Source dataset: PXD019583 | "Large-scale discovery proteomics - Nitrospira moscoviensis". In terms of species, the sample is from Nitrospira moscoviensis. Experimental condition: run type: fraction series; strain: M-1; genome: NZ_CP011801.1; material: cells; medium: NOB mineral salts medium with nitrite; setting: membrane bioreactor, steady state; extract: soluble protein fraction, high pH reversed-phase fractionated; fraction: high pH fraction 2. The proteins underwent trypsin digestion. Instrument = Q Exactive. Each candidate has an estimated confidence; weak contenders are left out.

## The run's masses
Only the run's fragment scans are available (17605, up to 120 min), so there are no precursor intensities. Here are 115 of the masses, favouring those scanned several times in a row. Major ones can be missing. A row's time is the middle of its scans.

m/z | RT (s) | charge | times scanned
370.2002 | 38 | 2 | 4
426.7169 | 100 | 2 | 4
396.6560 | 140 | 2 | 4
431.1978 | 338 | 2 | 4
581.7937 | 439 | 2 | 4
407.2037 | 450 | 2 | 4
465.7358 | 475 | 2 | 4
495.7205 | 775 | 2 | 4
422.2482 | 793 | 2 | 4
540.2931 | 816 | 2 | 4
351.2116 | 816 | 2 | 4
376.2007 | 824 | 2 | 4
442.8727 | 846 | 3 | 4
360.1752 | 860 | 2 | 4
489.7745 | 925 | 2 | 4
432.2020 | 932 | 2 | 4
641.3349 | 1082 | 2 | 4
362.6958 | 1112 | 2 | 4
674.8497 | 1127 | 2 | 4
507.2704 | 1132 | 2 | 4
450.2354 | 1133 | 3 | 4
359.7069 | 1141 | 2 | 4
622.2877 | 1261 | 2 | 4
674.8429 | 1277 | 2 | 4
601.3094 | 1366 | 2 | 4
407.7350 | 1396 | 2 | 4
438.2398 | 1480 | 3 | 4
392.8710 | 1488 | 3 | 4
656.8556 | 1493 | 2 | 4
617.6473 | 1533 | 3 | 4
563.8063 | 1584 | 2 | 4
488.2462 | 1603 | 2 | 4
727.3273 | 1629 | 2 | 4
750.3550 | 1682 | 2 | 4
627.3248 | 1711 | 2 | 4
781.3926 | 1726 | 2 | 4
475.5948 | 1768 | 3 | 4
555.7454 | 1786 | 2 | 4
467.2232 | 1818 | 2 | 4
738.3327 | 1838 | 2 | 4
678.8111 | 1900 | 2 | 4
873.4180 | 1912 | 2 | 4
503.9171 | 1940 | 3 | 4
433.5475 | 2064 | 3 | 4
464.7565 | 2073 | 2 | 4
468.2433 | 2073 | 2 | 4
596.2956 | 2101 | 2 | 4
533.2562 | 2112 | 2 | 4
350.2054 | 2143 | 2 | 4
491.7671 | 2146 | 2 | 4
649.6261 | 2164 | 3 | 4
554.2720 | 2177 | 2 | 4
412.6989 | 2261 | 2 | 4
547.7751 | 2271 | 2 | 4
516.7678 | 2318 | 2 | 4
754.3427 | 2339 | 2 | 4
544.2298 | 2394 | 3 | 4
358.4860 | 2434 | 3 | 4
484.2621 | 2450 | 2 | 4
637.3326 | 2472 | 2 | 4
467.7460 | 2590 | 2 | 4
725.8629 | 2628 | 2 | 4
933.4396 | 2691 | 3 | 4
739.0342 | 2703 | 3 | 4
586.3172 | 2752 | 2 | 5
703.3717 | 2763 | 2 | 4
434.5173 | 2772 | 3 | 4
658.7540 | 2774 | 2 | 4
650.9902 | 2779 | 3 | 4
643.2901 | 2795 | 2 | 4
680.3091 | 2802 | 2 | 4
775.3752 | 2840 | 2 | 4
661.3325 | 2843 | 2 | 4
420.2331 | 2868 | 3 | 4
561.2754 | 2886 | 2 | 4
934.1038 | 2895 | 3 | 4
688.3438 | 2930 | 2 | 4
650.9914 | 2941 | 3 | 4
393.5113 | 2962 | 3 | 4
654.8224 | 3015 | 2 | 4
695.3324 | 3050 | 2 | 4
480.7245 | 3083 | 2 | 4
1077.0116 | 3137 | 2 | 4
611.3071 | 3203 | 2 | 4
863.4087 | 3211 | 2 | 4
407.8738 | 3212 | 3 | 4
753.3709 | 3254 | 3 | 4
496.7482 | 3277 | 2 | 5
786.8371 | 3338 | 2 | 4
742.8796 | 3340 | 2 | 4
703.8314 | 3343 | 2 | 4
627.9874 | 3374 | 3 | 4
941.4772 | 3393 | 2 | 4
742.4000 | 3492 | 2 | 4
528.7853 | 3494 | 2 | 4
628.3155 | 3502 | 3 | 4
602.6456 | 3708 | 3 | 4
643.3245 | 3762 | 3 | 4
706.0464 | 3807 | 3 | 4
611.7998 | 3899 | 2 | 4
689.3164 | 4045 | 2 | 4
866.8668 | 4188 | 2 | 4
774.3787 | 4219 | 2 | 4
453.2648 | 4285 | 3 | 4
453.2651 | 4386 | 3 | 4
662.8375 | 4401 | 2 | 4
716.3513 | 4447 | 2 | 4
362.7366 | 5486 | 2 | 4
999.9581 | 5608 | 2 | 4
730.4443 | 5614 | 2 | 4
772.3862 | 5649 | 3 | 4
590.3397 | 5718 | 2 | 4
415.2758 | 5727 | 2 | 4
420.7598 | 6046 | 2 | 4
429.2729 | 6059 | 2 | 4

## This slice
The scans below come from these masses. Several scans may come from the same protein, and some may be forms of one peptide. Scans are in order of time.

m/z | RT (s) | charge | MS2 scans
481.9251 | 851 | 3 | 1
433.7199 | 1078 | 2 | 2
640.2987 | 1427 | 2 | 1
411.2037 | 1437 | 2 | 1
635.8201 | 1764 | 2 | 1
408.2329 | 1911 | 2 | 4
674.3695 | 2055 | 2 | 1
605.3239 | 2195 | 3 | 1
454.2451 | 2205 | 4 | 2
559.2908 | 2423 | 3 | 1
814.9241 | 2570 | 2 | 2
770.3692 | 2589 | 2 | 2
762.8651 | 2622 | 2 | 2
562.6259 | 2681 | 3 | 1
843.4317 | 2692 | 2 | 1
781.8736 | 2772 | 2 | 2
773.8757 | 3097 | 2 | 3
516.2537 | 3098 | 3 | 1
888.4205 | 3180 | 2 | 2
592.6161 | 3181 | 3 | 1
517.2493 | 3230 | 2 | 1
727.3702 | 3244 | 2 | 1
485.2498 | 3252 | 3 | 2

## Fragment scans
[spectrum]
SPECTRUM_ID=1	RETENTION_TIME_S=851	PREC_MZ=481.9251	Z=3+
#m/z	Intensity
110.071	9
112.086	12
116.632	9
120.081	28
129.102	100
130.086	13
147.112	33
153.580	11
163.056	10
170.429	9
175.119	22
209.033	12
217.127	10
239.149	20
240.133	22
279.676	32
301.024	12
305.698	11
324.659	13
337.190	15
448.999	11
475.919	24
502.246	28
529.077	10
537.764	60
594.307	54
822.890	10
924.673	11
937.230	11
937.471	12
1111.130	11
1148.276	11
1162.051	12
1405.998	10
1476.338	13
Assignment: QKLASQDDLNRR
Chance of being right: 99%
Not ruled out: none found
Source protein: Putative Cell division protein ZapB (NITMOv2_4173, A0A0K2GHV9)
Peak annotations:
y1 175.119
y4^2 279.676
y5^2 337.190
y8^2 502.246
y9^2 537.764
y10^2 594.307
b2-H2O 239.149
b2-NH3 240.133
b2-H2O^2 120.081
precursor-H2O^3 475.919
imm. R-NH3 112.086

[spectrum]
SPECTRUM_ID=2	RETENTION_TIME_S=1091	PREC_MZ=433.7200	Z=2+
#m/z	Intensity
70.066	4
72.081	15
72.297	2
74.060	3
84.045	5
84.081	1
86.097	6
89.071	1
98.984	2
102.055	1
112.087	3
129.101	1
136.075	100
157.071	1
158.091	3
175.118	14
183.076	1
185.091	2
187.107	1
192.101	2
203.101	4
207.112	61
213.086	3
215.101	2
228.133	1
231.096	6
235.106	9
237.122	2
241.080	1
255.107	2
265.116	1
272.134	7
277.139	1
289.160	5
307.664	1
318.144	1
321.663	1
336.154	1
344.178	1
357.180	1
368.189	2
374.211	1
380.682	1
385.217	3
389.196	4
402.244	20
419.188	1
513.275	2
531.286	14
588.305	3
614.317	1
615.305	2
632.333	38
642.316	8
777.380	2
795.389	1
Assignment: AYTELNR
Chance of being right: 99%
Not ruled out: none found
Source protein: Trigger factor (tig, A0A0K2G6S9)
Peak annotations:
y1 175.118
y2 289.160
y3 402.244
y4 531.286
y5 632.333
y6 795.389
b2 235.106
b3 336.154
y1-NH3 158.091
y2-NH3 272.134
y3-NH3 385.217
y4-H2O 513.275
y5-H2O 614.317
y5-NH3 615.305
y5-H2O^2 307.664
y6-H2O 777.380
y6-H2O^2 389.196
b3-H2O 318.144
a2 207.112
int TE-CO 203.101
int TE-H2O 213.086
int LN 228.133
int TE 231.096
int YT-CO 237.122
int YT 265.116
int TEL 344.178
imm. T 74.060
imm. E-H2O 84.045
imm. L/I 86.097
imm. E 102.055
imm. R-NH3 112.087
imm. Y 136.075

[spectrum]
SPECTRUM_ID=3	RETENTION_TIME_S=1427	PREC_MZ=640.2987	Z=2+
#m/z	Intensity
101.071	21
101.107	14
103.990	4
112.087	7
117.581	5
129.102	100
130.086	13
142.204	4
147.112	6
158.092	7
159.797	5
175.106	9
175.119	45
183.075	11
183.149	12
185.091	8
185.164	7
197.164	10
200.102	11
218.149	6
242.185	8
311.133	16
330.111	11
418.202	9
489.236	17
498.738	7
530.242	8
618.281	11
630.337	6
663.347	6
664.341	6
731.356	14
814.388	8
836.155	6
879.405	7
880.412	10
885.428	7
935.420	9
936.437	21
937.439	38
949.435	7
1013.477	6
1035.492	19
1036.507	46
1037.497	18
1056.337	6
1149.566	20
Assignment: TTQAM(+15.99)LEAGADR
Chance of being right: 99%
Not ruled out: none found
Source protein: Deoxyribose-phosphate aldolase (deoC, A0A0K2GE71)
Peak annotations:
y1 175.119
y4 418.202
y5 489.236
y6 618.281
y7 731.356
y9 949.435
y1-NH3 158.092
y10-H2O^2 530.242
b2-H2O 185.091
a2 175.106
int AGA 200.102
imm. Q 101.071
imm. R-NH3 112.087

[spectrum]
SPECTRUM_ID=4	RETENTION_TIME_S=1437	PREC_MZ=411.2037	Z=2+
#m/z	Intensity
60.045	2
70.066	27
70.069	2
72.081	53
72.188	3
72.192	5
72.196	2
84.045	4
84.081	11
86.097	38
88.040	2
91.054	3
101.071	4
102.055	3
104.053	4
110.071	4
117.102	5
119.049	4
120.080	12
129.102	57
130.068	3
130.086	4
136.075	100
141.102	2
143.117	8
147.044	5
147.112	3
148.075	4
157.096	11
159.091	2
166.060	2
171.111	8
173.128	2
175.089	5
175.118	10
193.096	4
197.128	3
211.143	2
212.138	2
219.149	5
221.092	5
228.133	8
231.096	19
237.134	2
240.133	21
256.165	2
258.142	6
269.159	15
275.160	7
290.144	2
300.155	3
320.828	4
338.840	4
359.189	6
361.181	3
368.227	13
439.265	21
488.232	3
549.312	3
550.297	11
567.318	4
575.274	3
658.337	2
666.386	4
Assignment: YGIEKPD
Chance of being right: 95%
Not ruled out: none found
Source protein: Acetoacetate metabolism regulatory protein AtoC (atoC, A0A0K2GEA7)
Peak annotations:
y2 231.096
y3 359.189
y4 488.232
y6 658.337
b2 221.092
a2 193.096
int GIE 300.155
imm. P 70.066
imm. E-H2O 84.045
imm. K-NH3 84.081
imm. L/I 86.097
imm. D 88.040
imm. E 102.055
imm. Y 136.075

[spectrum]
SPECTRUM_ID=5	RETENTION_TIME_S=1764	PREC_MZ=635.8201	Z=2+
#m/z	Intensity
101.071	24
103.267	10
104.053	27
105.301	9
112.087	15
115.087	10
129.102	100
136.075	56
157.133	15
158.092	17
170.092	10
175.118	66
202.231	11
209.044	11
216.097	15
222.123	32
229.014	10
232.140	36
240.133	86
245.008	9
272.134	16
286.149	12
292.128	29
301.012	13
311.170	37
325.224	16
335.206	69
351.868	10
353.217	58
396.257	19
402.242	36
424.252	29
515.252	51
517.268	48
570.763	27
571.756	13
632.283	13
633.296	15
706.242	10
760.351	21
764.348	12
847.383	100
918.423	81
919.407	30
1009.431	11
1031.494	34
Assignment: (-17.03)-QKLASQDDLNR
Chance of being right: 99%
Not ruled out: none found
Source protein: Putative Cell division protein ZapB (NITMOv2_4173, A0A0K2GHV9)
Peak annotations:
y1 175.118
y3 402.242
y4 517.268
y6 760.351
y7 847.383
y8 918.423
y9 1031.494
b2 240.133
b3 353.217
b4 424.252
y1-NH3 158.092
y2-NH3 272.134
b2-H2O 222.123
b3-H2O 335.206
b6-H2O^2 311.170
a3 325.224
a4 396.257
int SQ 216.097
imm. Q 101.071
imm. R-NH3 112.087

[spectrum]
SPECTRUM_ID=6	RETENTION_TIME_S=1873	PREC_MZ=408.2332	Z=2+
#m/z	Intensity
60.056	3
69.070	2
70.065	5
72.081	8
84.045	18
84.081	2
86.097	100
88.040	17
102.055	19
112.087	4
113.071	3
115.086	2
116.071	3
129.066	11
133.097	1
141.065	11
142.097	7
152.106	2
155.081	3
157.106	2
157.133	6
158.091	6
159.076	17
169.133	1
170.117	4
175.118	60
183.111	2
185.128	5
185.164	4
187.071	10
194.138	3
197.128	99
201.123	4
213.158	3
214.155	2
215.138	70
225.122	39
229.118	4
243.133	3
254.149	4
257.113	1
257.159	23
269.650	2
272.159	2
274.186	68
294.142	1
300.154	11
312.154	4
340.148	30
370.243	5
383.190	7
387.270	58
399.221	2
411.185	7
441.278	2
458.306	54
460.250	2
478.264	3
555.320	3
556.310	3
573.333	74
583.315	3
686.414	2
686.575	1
Assignment: ELDAIVR
Chance of being right: 99%
Not ruled out: none found
Source protein: Trigger factor (tig, A0A0K2G6S9)
Peak annotations:
y1 175.118
y2 274.186
y3 387.270
y4 458.306
y5 573.333
y6 686.414
b2 243.133
y1-H2O 157.106
y1-NH3 158.091
y2-NH3 257.159
y3-NH3 370.243
y4-NH3 441.278
y5-H2O 555.320
y5-NH3 556.310
b2-H2O 225.122
b3-H2O 340.148
b4-H2O 411.185
a1 102.055
a2 215.138
int AI-CO 157.133
int DA-CO 159.076
int AI 185.128
int IV-CO 185.164
int DA 187.071
int LD-CO 201.123
int IV 213.158
int LD 229.118
int LDA 300.154
int DAIV 399.221
imm. V 72.081
imm. E-H2O 84.045
imm. L/I 86.097
imm. D 88.040
imm. R-NH3 112.087

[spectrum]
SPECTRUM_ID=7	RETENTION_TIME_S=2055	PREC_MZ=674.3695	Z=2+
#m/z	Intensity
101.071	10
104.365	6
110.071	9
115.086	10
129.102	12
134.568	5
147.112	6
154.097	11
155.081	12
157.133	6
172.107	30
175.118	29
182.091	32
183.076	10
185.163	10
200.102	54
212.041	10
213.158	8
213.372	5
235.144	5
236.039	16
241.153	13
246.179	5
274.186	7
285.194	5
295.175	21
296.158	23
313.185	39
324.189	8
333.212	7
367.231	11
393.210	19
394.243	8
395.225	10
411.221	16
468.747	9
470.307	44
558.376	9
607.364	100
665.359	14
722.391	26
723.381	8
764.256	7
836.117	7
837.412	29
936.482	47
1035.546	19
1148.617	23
Assignment: QALVVDDHPVVR
Chance of being right: 99%
Not ruled out: none found
Source protein: Putative Fimbriae Z protein (NITMOv2_3919, A0A0K2GHG9)
Peak annotations:
y1 175.118
y2 274.186
y4 470.307
y5 607.364
y6 722.391
y7 837.412
y8 936.482
y8^2 468.747
y9 1035.546
b2 200.102
b3 313.185
b2-H2O 182.091
b2-NH3 183.076
b3-H2O 295.175
b3-NH3 296.158
b4-H2O 394.243
b4-NH3 395.225
a1 101.071
a2 172.107
a3 285.194
precursor-H2O^2 665.359
int LV-CO 185.163
int LV 213.158
imm. H 110.071

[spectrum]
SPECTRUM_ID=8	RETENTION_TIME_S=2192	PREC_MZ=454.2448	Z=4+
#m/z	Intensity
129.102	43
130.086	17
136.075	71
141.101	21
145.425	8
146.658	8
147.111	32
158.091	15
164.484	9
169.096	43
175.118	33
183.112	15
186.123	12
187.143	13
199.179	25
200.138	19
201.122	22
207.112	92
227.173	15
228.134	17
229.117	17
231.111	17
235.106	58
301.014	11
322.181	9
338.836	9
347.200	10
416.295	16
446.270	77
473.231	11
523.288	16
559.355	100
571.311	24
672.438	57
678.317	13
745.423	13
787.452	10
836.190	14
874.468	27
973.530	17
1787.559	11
Assignment: GKATDLSPAVEAEEIRK
Chance of being right: 99%
Not ruled out: none found
Source protein: Trigger factor (tig, A0A0K2G6S9)
Peak annotations:
y1 147.111
y3 416.295
y6 745.423
y7 874.468
y8 973.530
y10^2 571.311
b2 186.123
b5 473.231
y1-H2O 129.102
y1-NH3 130.086
y3-NH3^2 200.138
b2-NH3 169.096
Another precursor seems to contribute: AYIIVATR, 2+, precursor 453.77. Ions: y1 175.118, b2 235.106, y3 347.200, y4 446.270, y5 559.355, y6 672.438

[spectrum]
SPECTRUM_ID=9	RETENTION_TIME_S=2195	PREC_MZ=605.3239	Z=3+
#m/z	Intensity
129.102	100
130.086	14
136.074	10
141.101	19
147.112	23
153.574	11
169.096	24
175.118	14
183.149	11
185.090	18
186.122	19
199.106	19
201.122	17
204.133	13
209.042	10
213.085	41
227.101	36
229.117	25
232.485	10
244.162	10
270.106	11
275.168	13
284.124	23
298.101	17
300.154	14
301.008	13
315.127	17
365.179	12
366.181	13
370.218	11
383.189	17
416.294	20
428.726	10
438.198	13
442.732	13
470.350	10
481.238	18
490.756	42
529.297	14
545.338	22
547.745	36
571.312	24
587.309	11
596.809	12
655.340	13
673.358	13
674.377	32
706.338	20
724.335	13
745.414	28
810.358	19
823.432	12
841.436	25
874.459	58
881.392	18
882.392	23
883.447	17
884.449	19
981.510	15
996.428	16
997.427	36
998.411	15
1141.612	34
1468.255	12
The same neutral mass as scan 8, in a different charge state and at about the same time. Shared peaks include scan 8's b2, y1, y3, y6, y7 and y10^2.
Assignment: GKATDLSPAVEAEEIRK
Chance of being right: 99%
Not ruled out: none found
Source protein: Trigger factor (tig, A0A0K2G6S9)
Peak annotations:
y1 147.112
y3 416.294
y4 545.338
y5 674.377
y6 745.414
y7 874.459
y10 1141.612
y10^2 571.312
b2 186.122
b7 673.358
b9 841.436
y1-H2O 129.102
y1-NH3 130.086
y7-H2O^2 428.726
b2-NH3 169.096
b7-H2O 655.340
b9-H2O 823.432
int AVE 300.154

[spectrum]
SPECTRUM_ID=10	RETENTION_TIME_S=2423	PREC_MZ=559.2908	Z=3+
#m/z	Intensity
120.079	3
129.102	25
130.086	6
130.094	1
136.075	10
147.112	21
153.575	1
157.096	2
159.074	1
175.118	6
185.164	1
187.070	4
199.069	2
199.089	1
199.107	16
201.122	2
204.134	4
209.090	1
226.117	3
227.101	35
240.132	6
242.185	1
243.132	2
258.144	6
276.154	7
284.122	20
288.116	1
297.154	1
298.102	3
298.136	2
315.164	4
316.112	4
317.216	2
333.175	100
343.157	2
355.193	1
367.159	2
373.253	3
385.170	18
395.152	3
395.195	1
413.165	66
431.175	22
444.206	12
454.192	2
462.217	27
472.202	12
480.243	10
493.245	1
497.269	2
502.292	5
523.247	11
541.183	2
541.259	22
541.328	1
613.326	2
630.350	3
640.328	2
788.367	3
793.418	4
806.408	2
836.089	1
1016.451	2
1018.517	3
Assignment: ESALKEPQYQEVVR
Chance of being right: 90%
Not ruled out: none found
Source protein: PIN domain-containing protein (NITMOv2_3283, A0A0K2GFE7)
Peak annotations:
y1 175.118
y3 373.253
y4 502.292
y5 630.350
y6 793.418
y8 1018.517
b3 288.116
y4-NH3^2 243.132
y5-NH3 613.326
b2-H2O 199.069
b6-H2O 640.328
imm. Y 136.075

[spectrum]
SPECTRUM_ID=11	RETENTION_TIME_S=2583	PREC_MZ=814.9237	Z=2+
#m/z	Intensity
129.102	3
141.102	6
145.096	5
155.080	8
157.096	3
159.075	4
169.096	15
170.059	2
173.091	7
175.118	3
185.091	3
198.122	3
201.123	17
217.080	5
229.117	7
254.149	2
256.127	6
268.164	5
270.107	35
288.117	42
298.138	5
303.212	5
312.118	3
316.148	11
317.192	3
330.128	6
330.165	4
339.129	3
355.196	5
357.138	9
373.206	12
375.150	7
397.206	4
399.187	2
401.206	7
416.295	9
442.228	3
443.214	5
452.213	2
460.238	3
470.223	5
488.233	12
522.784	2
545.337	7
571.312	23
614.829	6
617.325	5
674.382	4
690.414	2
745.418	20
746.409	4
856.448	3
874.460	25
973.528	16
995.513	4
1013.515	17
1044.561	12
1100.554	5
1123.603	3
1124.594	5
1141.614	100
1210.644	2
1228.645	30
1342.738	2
Compared with scan 9, this peptide measures about 185.12 Da lighter. Shared peaks include that scan's y3, y4, y5, y6, y7, y10 and y10^2. Shifted by that mass: scan 9's b7 to 488.233 (b5 here).
Assignment: ATDLSPAVEAEEIRK
Chance of being right: 99%
Not ruled out: none found
Source protein: Trigger factor (tig, A0A0K2G6S9)
Peak annotations:
y2 303.212
y3 416.295
y4 545.337
y5 674.382
y6 745.418
y7 874.460
y8 973.528
y9 1044.561
y9^2 522.784
y10 1141.614
y10^2 571.312
y11 1228.645
y11^2 614.829
b2 173.091
b3 288.117
b4 401.206
b5 488.233
y1-H2O 129.102
y7-H2O 856.448
y10-H2O 1123.603
y10-NH3 1124.594
y11-H2O 1210.644
b2-H2O 155.080
b3-H2O 270.107
b5-H2O 470.223
a2 145.096
a4 373.206
a5 460.238
int PA-CO 141.102
int SP-CO 157.096
int PA 169.096
int SP 185.091
int LS 201.123
int TD 217.080
int DL 229.117
int SPA 256.127
int PAV 268.164
int DLS-H2O 298.138
int EAE-H2O 312.118
int DLS 316.148
int EAE 330.128
int TDL 330.165
int SPAV 355.196
int PAVE 397.206
int AEEI 443.214

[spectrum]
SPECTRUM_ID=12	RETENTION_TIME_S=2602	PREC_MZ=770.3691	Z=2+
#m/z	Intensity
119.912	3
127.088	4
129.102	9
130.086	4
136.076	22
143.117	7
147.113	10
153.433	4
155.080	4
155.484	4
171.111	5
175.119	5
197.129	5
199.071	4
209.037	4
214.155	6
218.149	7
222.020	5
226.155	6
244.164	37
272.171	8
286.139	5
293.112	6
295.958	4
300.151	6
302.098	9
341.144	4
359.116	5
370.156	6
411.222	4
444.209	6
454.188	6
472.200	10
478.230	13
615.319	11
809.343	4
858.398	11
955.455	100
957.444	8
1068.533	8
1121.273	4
Assignment: GLDGELPGGESGGAAPR
Chance of being right: 99%
Not ruled out: none found
Source protein: Uncharacterized protein (NITMOv2_1004, A0A0K2G8Z6)
Peak annotations:
y1 175.119
y2 272.171
y7 615.319
y10 858.398
y11 955.455
y11^2 478.230
y12 1068.533
b2 171.111
b3 286.139
b5 472.200
b5-H2O 454.188
a2 143.117
a5 444.209
int PG 155.080
int DGE 302.098
int PGGE 341.144

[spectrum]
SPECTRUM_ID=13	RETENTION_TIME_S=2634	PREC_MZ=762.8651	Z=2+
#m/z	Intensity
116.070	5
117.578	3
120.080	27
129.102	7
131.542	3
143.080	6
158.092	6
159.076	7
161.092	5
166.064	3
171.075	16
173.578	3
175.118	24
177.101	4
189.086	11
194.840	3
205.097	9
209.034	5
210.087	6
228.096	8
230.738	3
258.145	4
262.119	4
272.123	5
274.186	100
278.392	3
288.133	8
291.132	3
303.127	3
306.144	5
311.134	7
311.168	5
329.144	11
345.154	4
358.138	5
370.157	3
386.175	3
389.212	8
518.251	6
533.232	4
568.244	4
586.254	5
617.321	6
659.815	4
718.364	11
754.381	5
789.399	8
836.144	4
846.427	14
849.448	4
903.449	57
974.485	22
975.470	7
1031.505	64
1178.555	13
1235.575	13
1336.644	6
Assignment: TSTGFGAGGATVEDVR
Chance of being right: 99%
Not ruled out: none found
Source protein: Deoxyribose-phosphate aldolase (deoC, A0A0K2GE71)
Peak annotations:
y1 175.118
y2 274.186
y3 389.212
y4 518.251
y5 617.321
y6 718.364
y7 789.399
y8 846.427
y9 903.449
y10 974.485
y11 1031.505
y14 1336.644
b2 189.086
y1-NH3 158.092
y14-H2O^2 659.815
b2-H2O 171.075
b3-H2O 272.123
b4-H2O 329.144
b6-H2O 533.232
a2 161.092
int TG 159.076
int GF-CO 177.101
int GF 205.097
int GFG 262.119
int TGF-H2O 288.133
int TGF 306.144
imm. F 120.080

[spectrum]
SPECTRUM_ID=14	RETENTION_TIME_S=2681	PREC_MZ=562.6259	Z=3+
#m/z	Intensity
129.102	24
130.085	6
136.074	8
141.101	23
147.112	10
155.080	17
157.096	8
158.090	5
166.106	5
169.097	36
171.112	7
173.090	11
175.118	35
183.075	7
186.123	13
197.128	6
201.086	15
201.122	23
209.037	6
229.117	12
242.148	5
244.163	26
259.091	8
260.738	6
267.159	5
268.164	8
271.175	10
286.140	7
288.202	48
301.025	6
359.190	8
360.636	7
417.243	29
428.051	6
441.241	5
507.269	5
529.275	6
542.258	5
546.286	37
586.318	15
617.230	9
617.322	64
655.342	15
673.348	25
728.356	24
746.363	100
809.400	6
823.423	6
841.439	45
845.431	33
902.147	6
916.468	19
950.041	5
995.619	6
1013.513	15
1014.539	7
Compared with scan 9, this peptide measures about 128.09 Da lighter. Recurring here: that scan's b2, b7 and b9. Moved by the same mass: that scan's y3 to 288.202 (y2 here), y4 to 417.243 (y3 here), y5 to 546.286 (y4 here), y6 to 617.322 (y5 here), y7 to 746.363 (y6 here).
Assignment: GKATDLSPAVEAEEIR
Chance of being right: 99%
Not ruled out: none found
Source protein: Trigger factor (tig, A0A0K2G6S9)
Peak annotations:
y1 175.118
y2 288.202
y3 417.243
y4 546.286
y5 617.322
y6 746.363
y7 845.431
y8 916.468
y9 1013.513
y9^2 507.269
b2 186.123
b6 586.318
b7 673.348
b9 841.439
y1-NH3 158.090
y2-NH3 271.175
y6-H2O 728.356
b2-NH3 169.097
b7-H2O 655.342
b9-H2O 823.423
int AT-H2O 155.080
int AV 171.112
int AT 173.090
int EA-H2O 183.075
int EA 201.086
int LS 201.122
int DL 229.117
int EE 259.091
int PAV 268.164

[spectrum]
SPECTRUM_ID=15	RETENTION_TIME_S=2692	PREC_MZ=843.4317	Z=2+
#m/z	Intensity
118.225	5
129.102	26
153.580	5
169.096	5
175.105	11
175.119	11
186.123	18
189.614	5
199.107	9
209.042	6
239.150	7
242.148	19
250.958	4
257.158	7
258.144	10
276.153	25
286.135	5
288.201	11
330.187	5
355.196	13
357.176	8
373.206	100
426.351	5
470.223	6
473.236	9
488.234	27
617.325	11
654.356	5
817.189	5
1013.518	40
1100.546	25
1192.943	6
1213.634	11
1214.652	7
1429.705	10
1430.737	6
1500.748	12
Same neutral mass as scan 14, at another charge and at about the same time. Shared peaks include that scan's b2, y1, y2, y5 and y9.
Assignment: GKATDLSPAVEAEEIR
Chance of being right: 99%
Not ruled out: none found
Source protein: Trigger factor (tig, A0A0K2G6S9)
Peak annotations:
y1 175.119
y2 288.201
y5 617.325
y9 1013.518
y10 1100.546
y11 1213.634
y13 1429.705
y14 1500.748
b2 186.123
b3 257.158
b5 473.236
b2-NH3 169.096
b3-H2O 239.150
int SPAV 355.196

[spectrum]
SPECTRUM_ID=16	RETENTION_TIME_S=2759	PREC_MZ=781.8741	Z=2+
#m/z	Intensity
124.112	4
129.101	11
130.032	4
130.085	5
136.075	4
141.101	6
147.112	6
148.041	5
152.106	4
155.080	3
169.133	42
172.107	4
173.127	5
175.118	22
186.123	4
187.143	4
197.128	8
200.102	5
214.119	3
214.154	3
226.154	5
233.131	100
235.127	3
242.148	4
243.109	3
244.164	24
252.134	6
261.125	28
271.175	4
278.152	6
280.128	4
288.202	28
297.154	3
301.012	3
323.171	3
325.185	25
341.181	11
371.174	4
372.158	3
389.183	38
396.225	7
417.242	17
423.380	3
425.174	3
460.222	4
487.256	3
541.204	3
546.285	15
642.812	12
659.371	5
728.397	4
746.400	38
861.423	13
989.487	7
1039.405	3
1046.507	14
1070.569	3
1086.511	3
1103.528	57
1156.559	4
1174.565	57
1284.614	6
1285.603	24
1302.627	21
Assignment: M(+15.99)IQAGGQDSIEELR
Chance of being right: 99%
Not ruled out: none found
Source protein: Trigger factor (tig, A0A0K2G6S9)
Peak annotations:
y1 175.118
y2 288.202
y3 417.242
y4 546.285
y5 659.371
y6 746.400
y7 861.423
y8 989.487
y9 1046.507
y10 1103.528
y11 1174.565
y12 1302.627
b2 261.125
b3 389.183
b4 460.222
y2-NH3 271.175
y6-H2O 728.397
y10-NH3 1086.511
y11-H2O 1156.559
y12-H2O 1284.614
y12-NH3 1285.603
y12-H2O^2 642.812
b2-CH4SO 197.128
b3-CH4SO 325.185
b3-H2O 371.174
b3-NH3 372.158
b4-CH4SO 396.225
a2 233.131
int QA-CO 172.107
int QA 200.102
int IQ-CO 214.154
int IQ 242.148
int GGQ 243.109

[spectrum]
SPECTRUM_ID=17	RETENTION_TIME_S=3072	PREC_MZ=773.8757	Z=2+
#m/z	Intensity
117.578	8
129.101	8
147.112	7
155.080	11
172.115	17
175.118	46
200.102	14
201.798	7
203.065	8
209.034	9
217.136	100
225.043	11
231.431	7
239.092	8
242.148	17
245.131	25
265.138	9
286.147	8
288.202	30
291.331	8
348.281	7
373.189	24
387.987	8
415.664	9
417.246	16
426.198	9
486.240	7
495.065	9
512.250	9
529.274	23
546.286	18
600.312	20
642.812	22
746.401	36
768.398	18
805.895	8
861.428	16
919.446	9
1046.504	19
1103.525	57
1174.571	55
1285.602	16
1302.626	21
Against scan 16, this peptide measures about 16.00 Da lighter. The peaks in common include that scan's y3, y4, y6, y7, y9, y10, y11 and y12. Shifted by that mass: scan 16's b2 to 245.131, b3 to 373.189.
Assignment: MIQAGGQDSIEELR
Chance of being right: 99%
Not ruled out: none found
Source protein: Trigger factor (tig, A0A0K2G6S9)
Peak annotations:
y1 175.118
y2 288.202
y3 417.246
y4 546.286
y6 746.401
y7 861.428
y9 1046.504
y10 1103.525
y11 1174.571
y12 1302.626
b2 245.131
b3 373.189
y8-H2O^2 486.240
y12-NH3 1285.602
y12-H2O^2 642.812
a2 217.136
int QA 200.102
int DS 203.065
int IQ 242.148

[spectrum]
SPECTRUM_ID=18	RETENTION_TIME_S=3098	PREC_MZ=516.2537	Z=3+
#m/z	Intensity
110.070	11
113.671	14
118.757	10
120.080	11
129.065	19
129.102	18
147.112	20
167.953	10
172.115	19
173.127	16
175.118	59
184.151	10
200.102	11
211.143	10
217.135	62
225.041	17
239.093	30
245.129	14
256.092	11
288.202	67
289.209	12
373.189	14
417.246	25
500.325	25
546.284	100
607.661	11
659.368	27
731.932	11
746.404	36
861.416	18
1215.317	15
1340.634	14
The same neutral mass as scan 17, in a different charge state and at about the same time. Shared peaks include scan 17's b2, b3, y1, y2, y3, y4, y6 and y7.
Assignment: MIQAGGQDSIEELR
Chance of being right: 99%
Not ruled out: none found
Source protein: Trigger factor (tig, A0A0K2G6S9)
Peak annotations:
y1 175.118
y2 288.202
y3 417.246
y4 546.284
y5 659.368
y6 746.404
y7 861.416
b2 245.129
b3 373.189
a2 217.135
int AG 129.065
int QA 200.102

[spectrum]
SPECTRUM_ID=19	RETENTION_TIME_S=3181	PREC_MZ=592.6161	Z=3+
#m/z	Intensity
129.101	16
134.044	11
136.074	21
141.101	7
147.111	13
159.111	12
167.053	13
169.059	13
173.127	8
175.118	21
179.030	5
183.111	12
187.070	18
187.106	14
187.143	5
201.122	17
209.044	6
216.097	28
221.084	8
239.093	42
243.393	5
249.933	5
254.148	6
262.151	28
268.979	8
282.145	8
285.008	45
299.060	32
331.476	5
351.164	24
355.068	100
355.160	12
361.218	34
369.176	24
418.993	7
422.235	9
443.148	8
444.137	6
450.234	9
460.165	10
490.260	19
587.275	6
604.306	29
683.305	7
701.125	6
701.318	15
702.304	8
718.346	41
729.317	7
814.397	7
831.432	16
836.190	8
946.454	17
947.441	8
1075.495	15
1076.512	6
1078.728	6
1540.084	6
Assignment: EGLSVSQEDLNNEVSR
Chance of being right: 99%
Not ruled out: none found
Source protein: Trigger factor (tig, A0A0K2G6S9)
Peak annotations:
y1 175.118
y2 262.151
y3 361.218
y4 490.260
y5 604.306
y6 718.346
y7 831.432
y8 946.454
y9 1075.495
b2 187.070
y5-NH3 587.275
y6-NH3 701.318
y6-NH3^2 351.164
y7-NH3 814.397
b2-H2O 169.059
b3-H2O 282.145
b4-H2O 369.176
int SQED 460.165

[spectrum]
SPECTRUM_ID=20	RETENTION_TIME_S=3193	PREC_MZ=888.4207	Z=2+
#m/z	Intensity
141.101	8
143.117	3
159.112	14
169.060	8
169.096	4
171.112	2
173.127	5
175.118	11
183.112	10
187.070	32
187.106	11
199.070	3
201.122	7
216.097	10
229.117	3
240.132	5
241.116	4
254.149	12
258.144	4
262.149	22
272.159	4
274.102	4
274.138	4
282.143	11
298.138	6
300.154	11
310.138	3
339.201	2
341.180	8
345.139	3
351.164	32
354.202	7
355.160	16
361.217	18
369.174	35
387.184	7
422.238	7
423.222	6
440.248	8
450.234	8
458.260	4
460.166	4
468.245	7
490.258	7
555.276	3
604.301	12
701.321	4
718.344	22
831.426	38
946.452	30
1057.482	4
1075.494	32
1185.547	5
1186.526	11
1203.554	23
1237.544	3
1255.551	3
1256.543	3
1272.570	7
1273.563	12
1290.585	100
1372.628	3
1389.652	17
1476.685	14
Same neutral mass as scan 19, at another charge and at about the same time. Recurring here: scan 19's y2, y3, y4, y5, y6, y7, y8 and y9.
Assignment: EGLSVSQEDLNNEVSR
Chance of being right: 99%
Not ruled out: none found
Source protein: Trigger factor (tig, A0A0K2G6S9)
Peak annotations:
y1 175.118
y2 262.149
y3 361.217
y4 490.258
y5 604.301
y6 718.344
y7 831.426
y8 946.452
y9 1075.494
y10 1203.554
y11 1290.585
y12 1389.652
y13 1476.685
b2 187.070
b3 300.154
b4 387.184
y6-NH3 701.321
y9-H2O 1057.482
y10-H2O 1185.547
y10-NH3 1186.526
y11-H2O 1272.570
y11-NH3 1273.563
y12-NH3 1372.628
b2-H2O 169.060
b3-H2O 282.143
b4-H2O 369.174
b5-H2O 468.245
b6-H2O 555.276
a3 272.159
int GL-CO 143.117
int SV-CO 159.112
int SV-H2O 169.096
int GL 171.112
int LS-CO 173.127
int LS-H2O 183.112
int SV 187.106
int LS 201.122
int SQ 216.097
int DL 229.117
int GLS-H2O 240.132
int GLS 258.144
int SVS 274.138
int SQE 345.139
int SQED 460.166

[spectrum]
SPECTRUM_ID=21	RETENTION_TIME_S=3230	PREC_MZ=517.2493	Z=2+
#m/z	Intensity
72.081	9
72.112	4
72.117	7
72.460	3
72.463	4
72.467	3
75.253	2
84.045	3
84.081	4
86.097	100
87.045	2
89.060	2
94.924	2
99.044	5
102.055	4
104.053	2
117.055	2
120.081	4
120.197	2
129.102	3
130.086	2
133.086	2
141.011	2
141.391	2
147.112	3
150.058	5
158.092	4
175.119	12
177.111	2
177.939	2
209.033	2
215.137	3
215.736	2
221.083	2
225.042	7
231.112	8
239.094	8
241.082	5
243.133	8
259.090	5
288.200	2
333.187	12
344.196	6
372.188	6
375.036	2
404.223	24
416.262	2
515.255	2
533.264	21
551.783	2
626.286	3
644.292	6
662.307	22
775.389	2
Assignment: (-17.03)-QFIEEAGTR
Chance of being right: 99%
Not ruled out: none found
Source protein: PIN domain-containing protein (NITMOv2_3283, A0A0K2GFE7)
Peak annotations:
y1 175.119
y3 333.187
y4 404.223
y5 533.264
y6 662.307
y7 775.389
b3 372.188
y1-NH3 158.092
y5-H2O 515.255
y6-H2O 644.292
a1 84.045
a2 231.112
a3 344.196
int IE-CO 215.137
int EE-H2O 241.082
int IE 243.133
int EE 259.090
imm. L/I 86.097
imm. E 102.055
imm. F 120.081

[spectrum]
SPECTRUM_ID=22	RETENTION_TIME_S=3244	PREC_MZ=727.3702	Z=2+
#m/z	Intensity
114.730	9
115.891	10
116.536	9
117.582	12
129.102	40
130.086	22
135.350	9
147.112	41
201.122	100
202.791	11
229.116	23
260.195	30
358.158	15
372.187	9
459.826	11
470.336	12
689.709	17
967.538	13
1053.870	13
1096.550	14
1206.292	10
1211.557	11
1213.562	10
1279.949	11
Assignment: DIEESYKDTILK
Chance of being right: 90%
Not ruled out: none found
Source protein: Trigger factor (tig, A0A0K2G6S9)
Peak annotations:
y1 147.112
y2 260.195
y8 967.538
b2 229.116
b3 358.158
y1-H2O 129.102
y1-NH3 130.086
a2 201.122

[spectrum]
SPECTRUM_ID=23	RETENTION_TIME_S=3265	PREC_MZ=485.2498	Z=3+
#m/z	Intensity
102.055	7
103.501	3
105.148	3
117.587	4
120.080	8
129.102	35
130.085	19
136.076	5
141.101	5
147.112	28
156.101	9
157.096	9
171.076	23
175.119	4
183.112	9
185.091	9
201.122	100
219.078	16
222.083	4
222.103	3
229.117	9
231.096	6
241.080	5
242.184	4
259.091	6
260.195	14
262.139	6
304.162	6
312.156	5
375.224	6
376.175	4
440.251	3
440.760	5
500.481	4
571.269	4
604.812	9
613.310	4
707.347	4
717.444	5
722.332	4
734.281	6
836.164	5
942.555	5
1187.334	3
The same neutral mass as scan 22, in a different charge state and at about the same time. The peaks in common include that scan's b2, y1 and y2.
Assignment: DIEESYKDTILK
Chance of being right: 90%
Not ruled out: none found
Source protein: Trigger factor (tig, A0A0K2G6S9)
Peak annotations:
y1 147.112
y2 260.195
y6 717.444
y7^2 440.760
y10^2 613.310
b2 229.117
y1-H2O 129.102
y1-NH3 130.085
y2-H2O 242.184
a2 201.122
int EE-CO 231.096
int EE-H2O 241.080
int EE 259.091
imm. E 102.055
imm. Y 136.076

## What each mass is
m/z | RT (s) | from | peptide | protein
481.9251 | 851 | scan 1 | QKLASQDDLNRR | Putative Cell division protein ZapB (A0A0K2GHV9)
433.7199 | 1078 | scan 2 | AYTELNR | tig
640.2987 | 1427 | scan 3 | TTQAM(+15.99)LEAGADR | deoC
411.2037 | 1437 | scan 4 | YGIEKPD | atoC
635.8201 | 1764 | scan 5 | (-17.03)-QKLASQDDLNR | Putative Cell division protein ZapB (A0A0K2GHV9)
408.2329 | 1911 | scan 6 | ELDAIVR | tig
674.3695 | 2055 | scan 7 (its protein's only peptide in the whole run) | QALVVDDHPVVR | Putative Fimbriae Z protein (A0A0K2GHG9) (rests on one peptide)
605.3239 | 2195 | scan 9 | GKATDLSPAVEAEEIRK | tig
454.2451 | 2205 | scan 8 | GKATDLSPAVEAEEIRK | tig
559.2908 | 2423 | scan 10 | ESALKEPQYQEVVR | PIN domain-containing protein (A0A0K2GFE7)
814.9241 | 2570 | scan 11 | ATDLSPAVEAEEIRK | tig
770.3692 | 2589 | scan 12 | GLDGELPGGESGGAAPR | Uncharacterized protein (A0A0K2G8Z6)
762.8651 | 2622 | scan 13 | TSTGFGAGGATVEDVR | deoC
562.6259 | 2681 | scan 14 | GKATDLSPAVEAEEIR | tig
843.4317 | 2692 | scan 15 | GKATDLSPAVEAEEIR | tig
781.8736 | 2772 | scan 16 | M(+15.99)IQAGGQDSIEELR | tig
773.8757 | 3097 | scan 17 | MIQAGGQDSIEELR | tig
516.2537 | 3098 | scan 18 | MIQAGGQDSIEELR | tig
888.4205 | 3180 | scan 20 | EGLSVSQEDLNNEVSR | tig
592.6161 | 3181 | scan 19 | EGLSVSQEDLNNEVSR | tig
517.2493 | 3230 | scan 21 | (-17.03)-QFIEEAGTR | PIN domain-containing protein (A0A0K2GFE7)
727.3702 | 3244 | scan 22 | DIEESYKDTILK | tig
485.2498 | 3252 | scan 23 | DIEESYKDTILK | tig

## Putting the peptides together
- Scans 1 and 5: 2 peptides of Putative Cell division protein ZapB (NITMOv2_4173, A0A0K2GHV9). These scans cover residues 39-50 of its 84 residues.
- Scans 2, 6, 8, 9, 11, 14, 15, 16, 17, 18, 19, 20, 22 and 23: 8 peptides of Trigger factor (tig, A0A0K2G6S9). These scans cover residues 33-39, 291-302, 320-326, 335-351, 377-392 and 407-420 of its 440 residues.
- Scans 3 and 13: 2 peptides of Deoxyribose-phosphate aldolase (deoC, A0A0K2GE71). These scans cover residues 155-170 and 193-204 of its 224 residues.
- Scans 10 and 21: 2 peptides of PIN domain-containing protein (NITMOv2_3283, A0A0K2GFE7). These scans cover residues 19-27 and 59-72 of its 150 residues.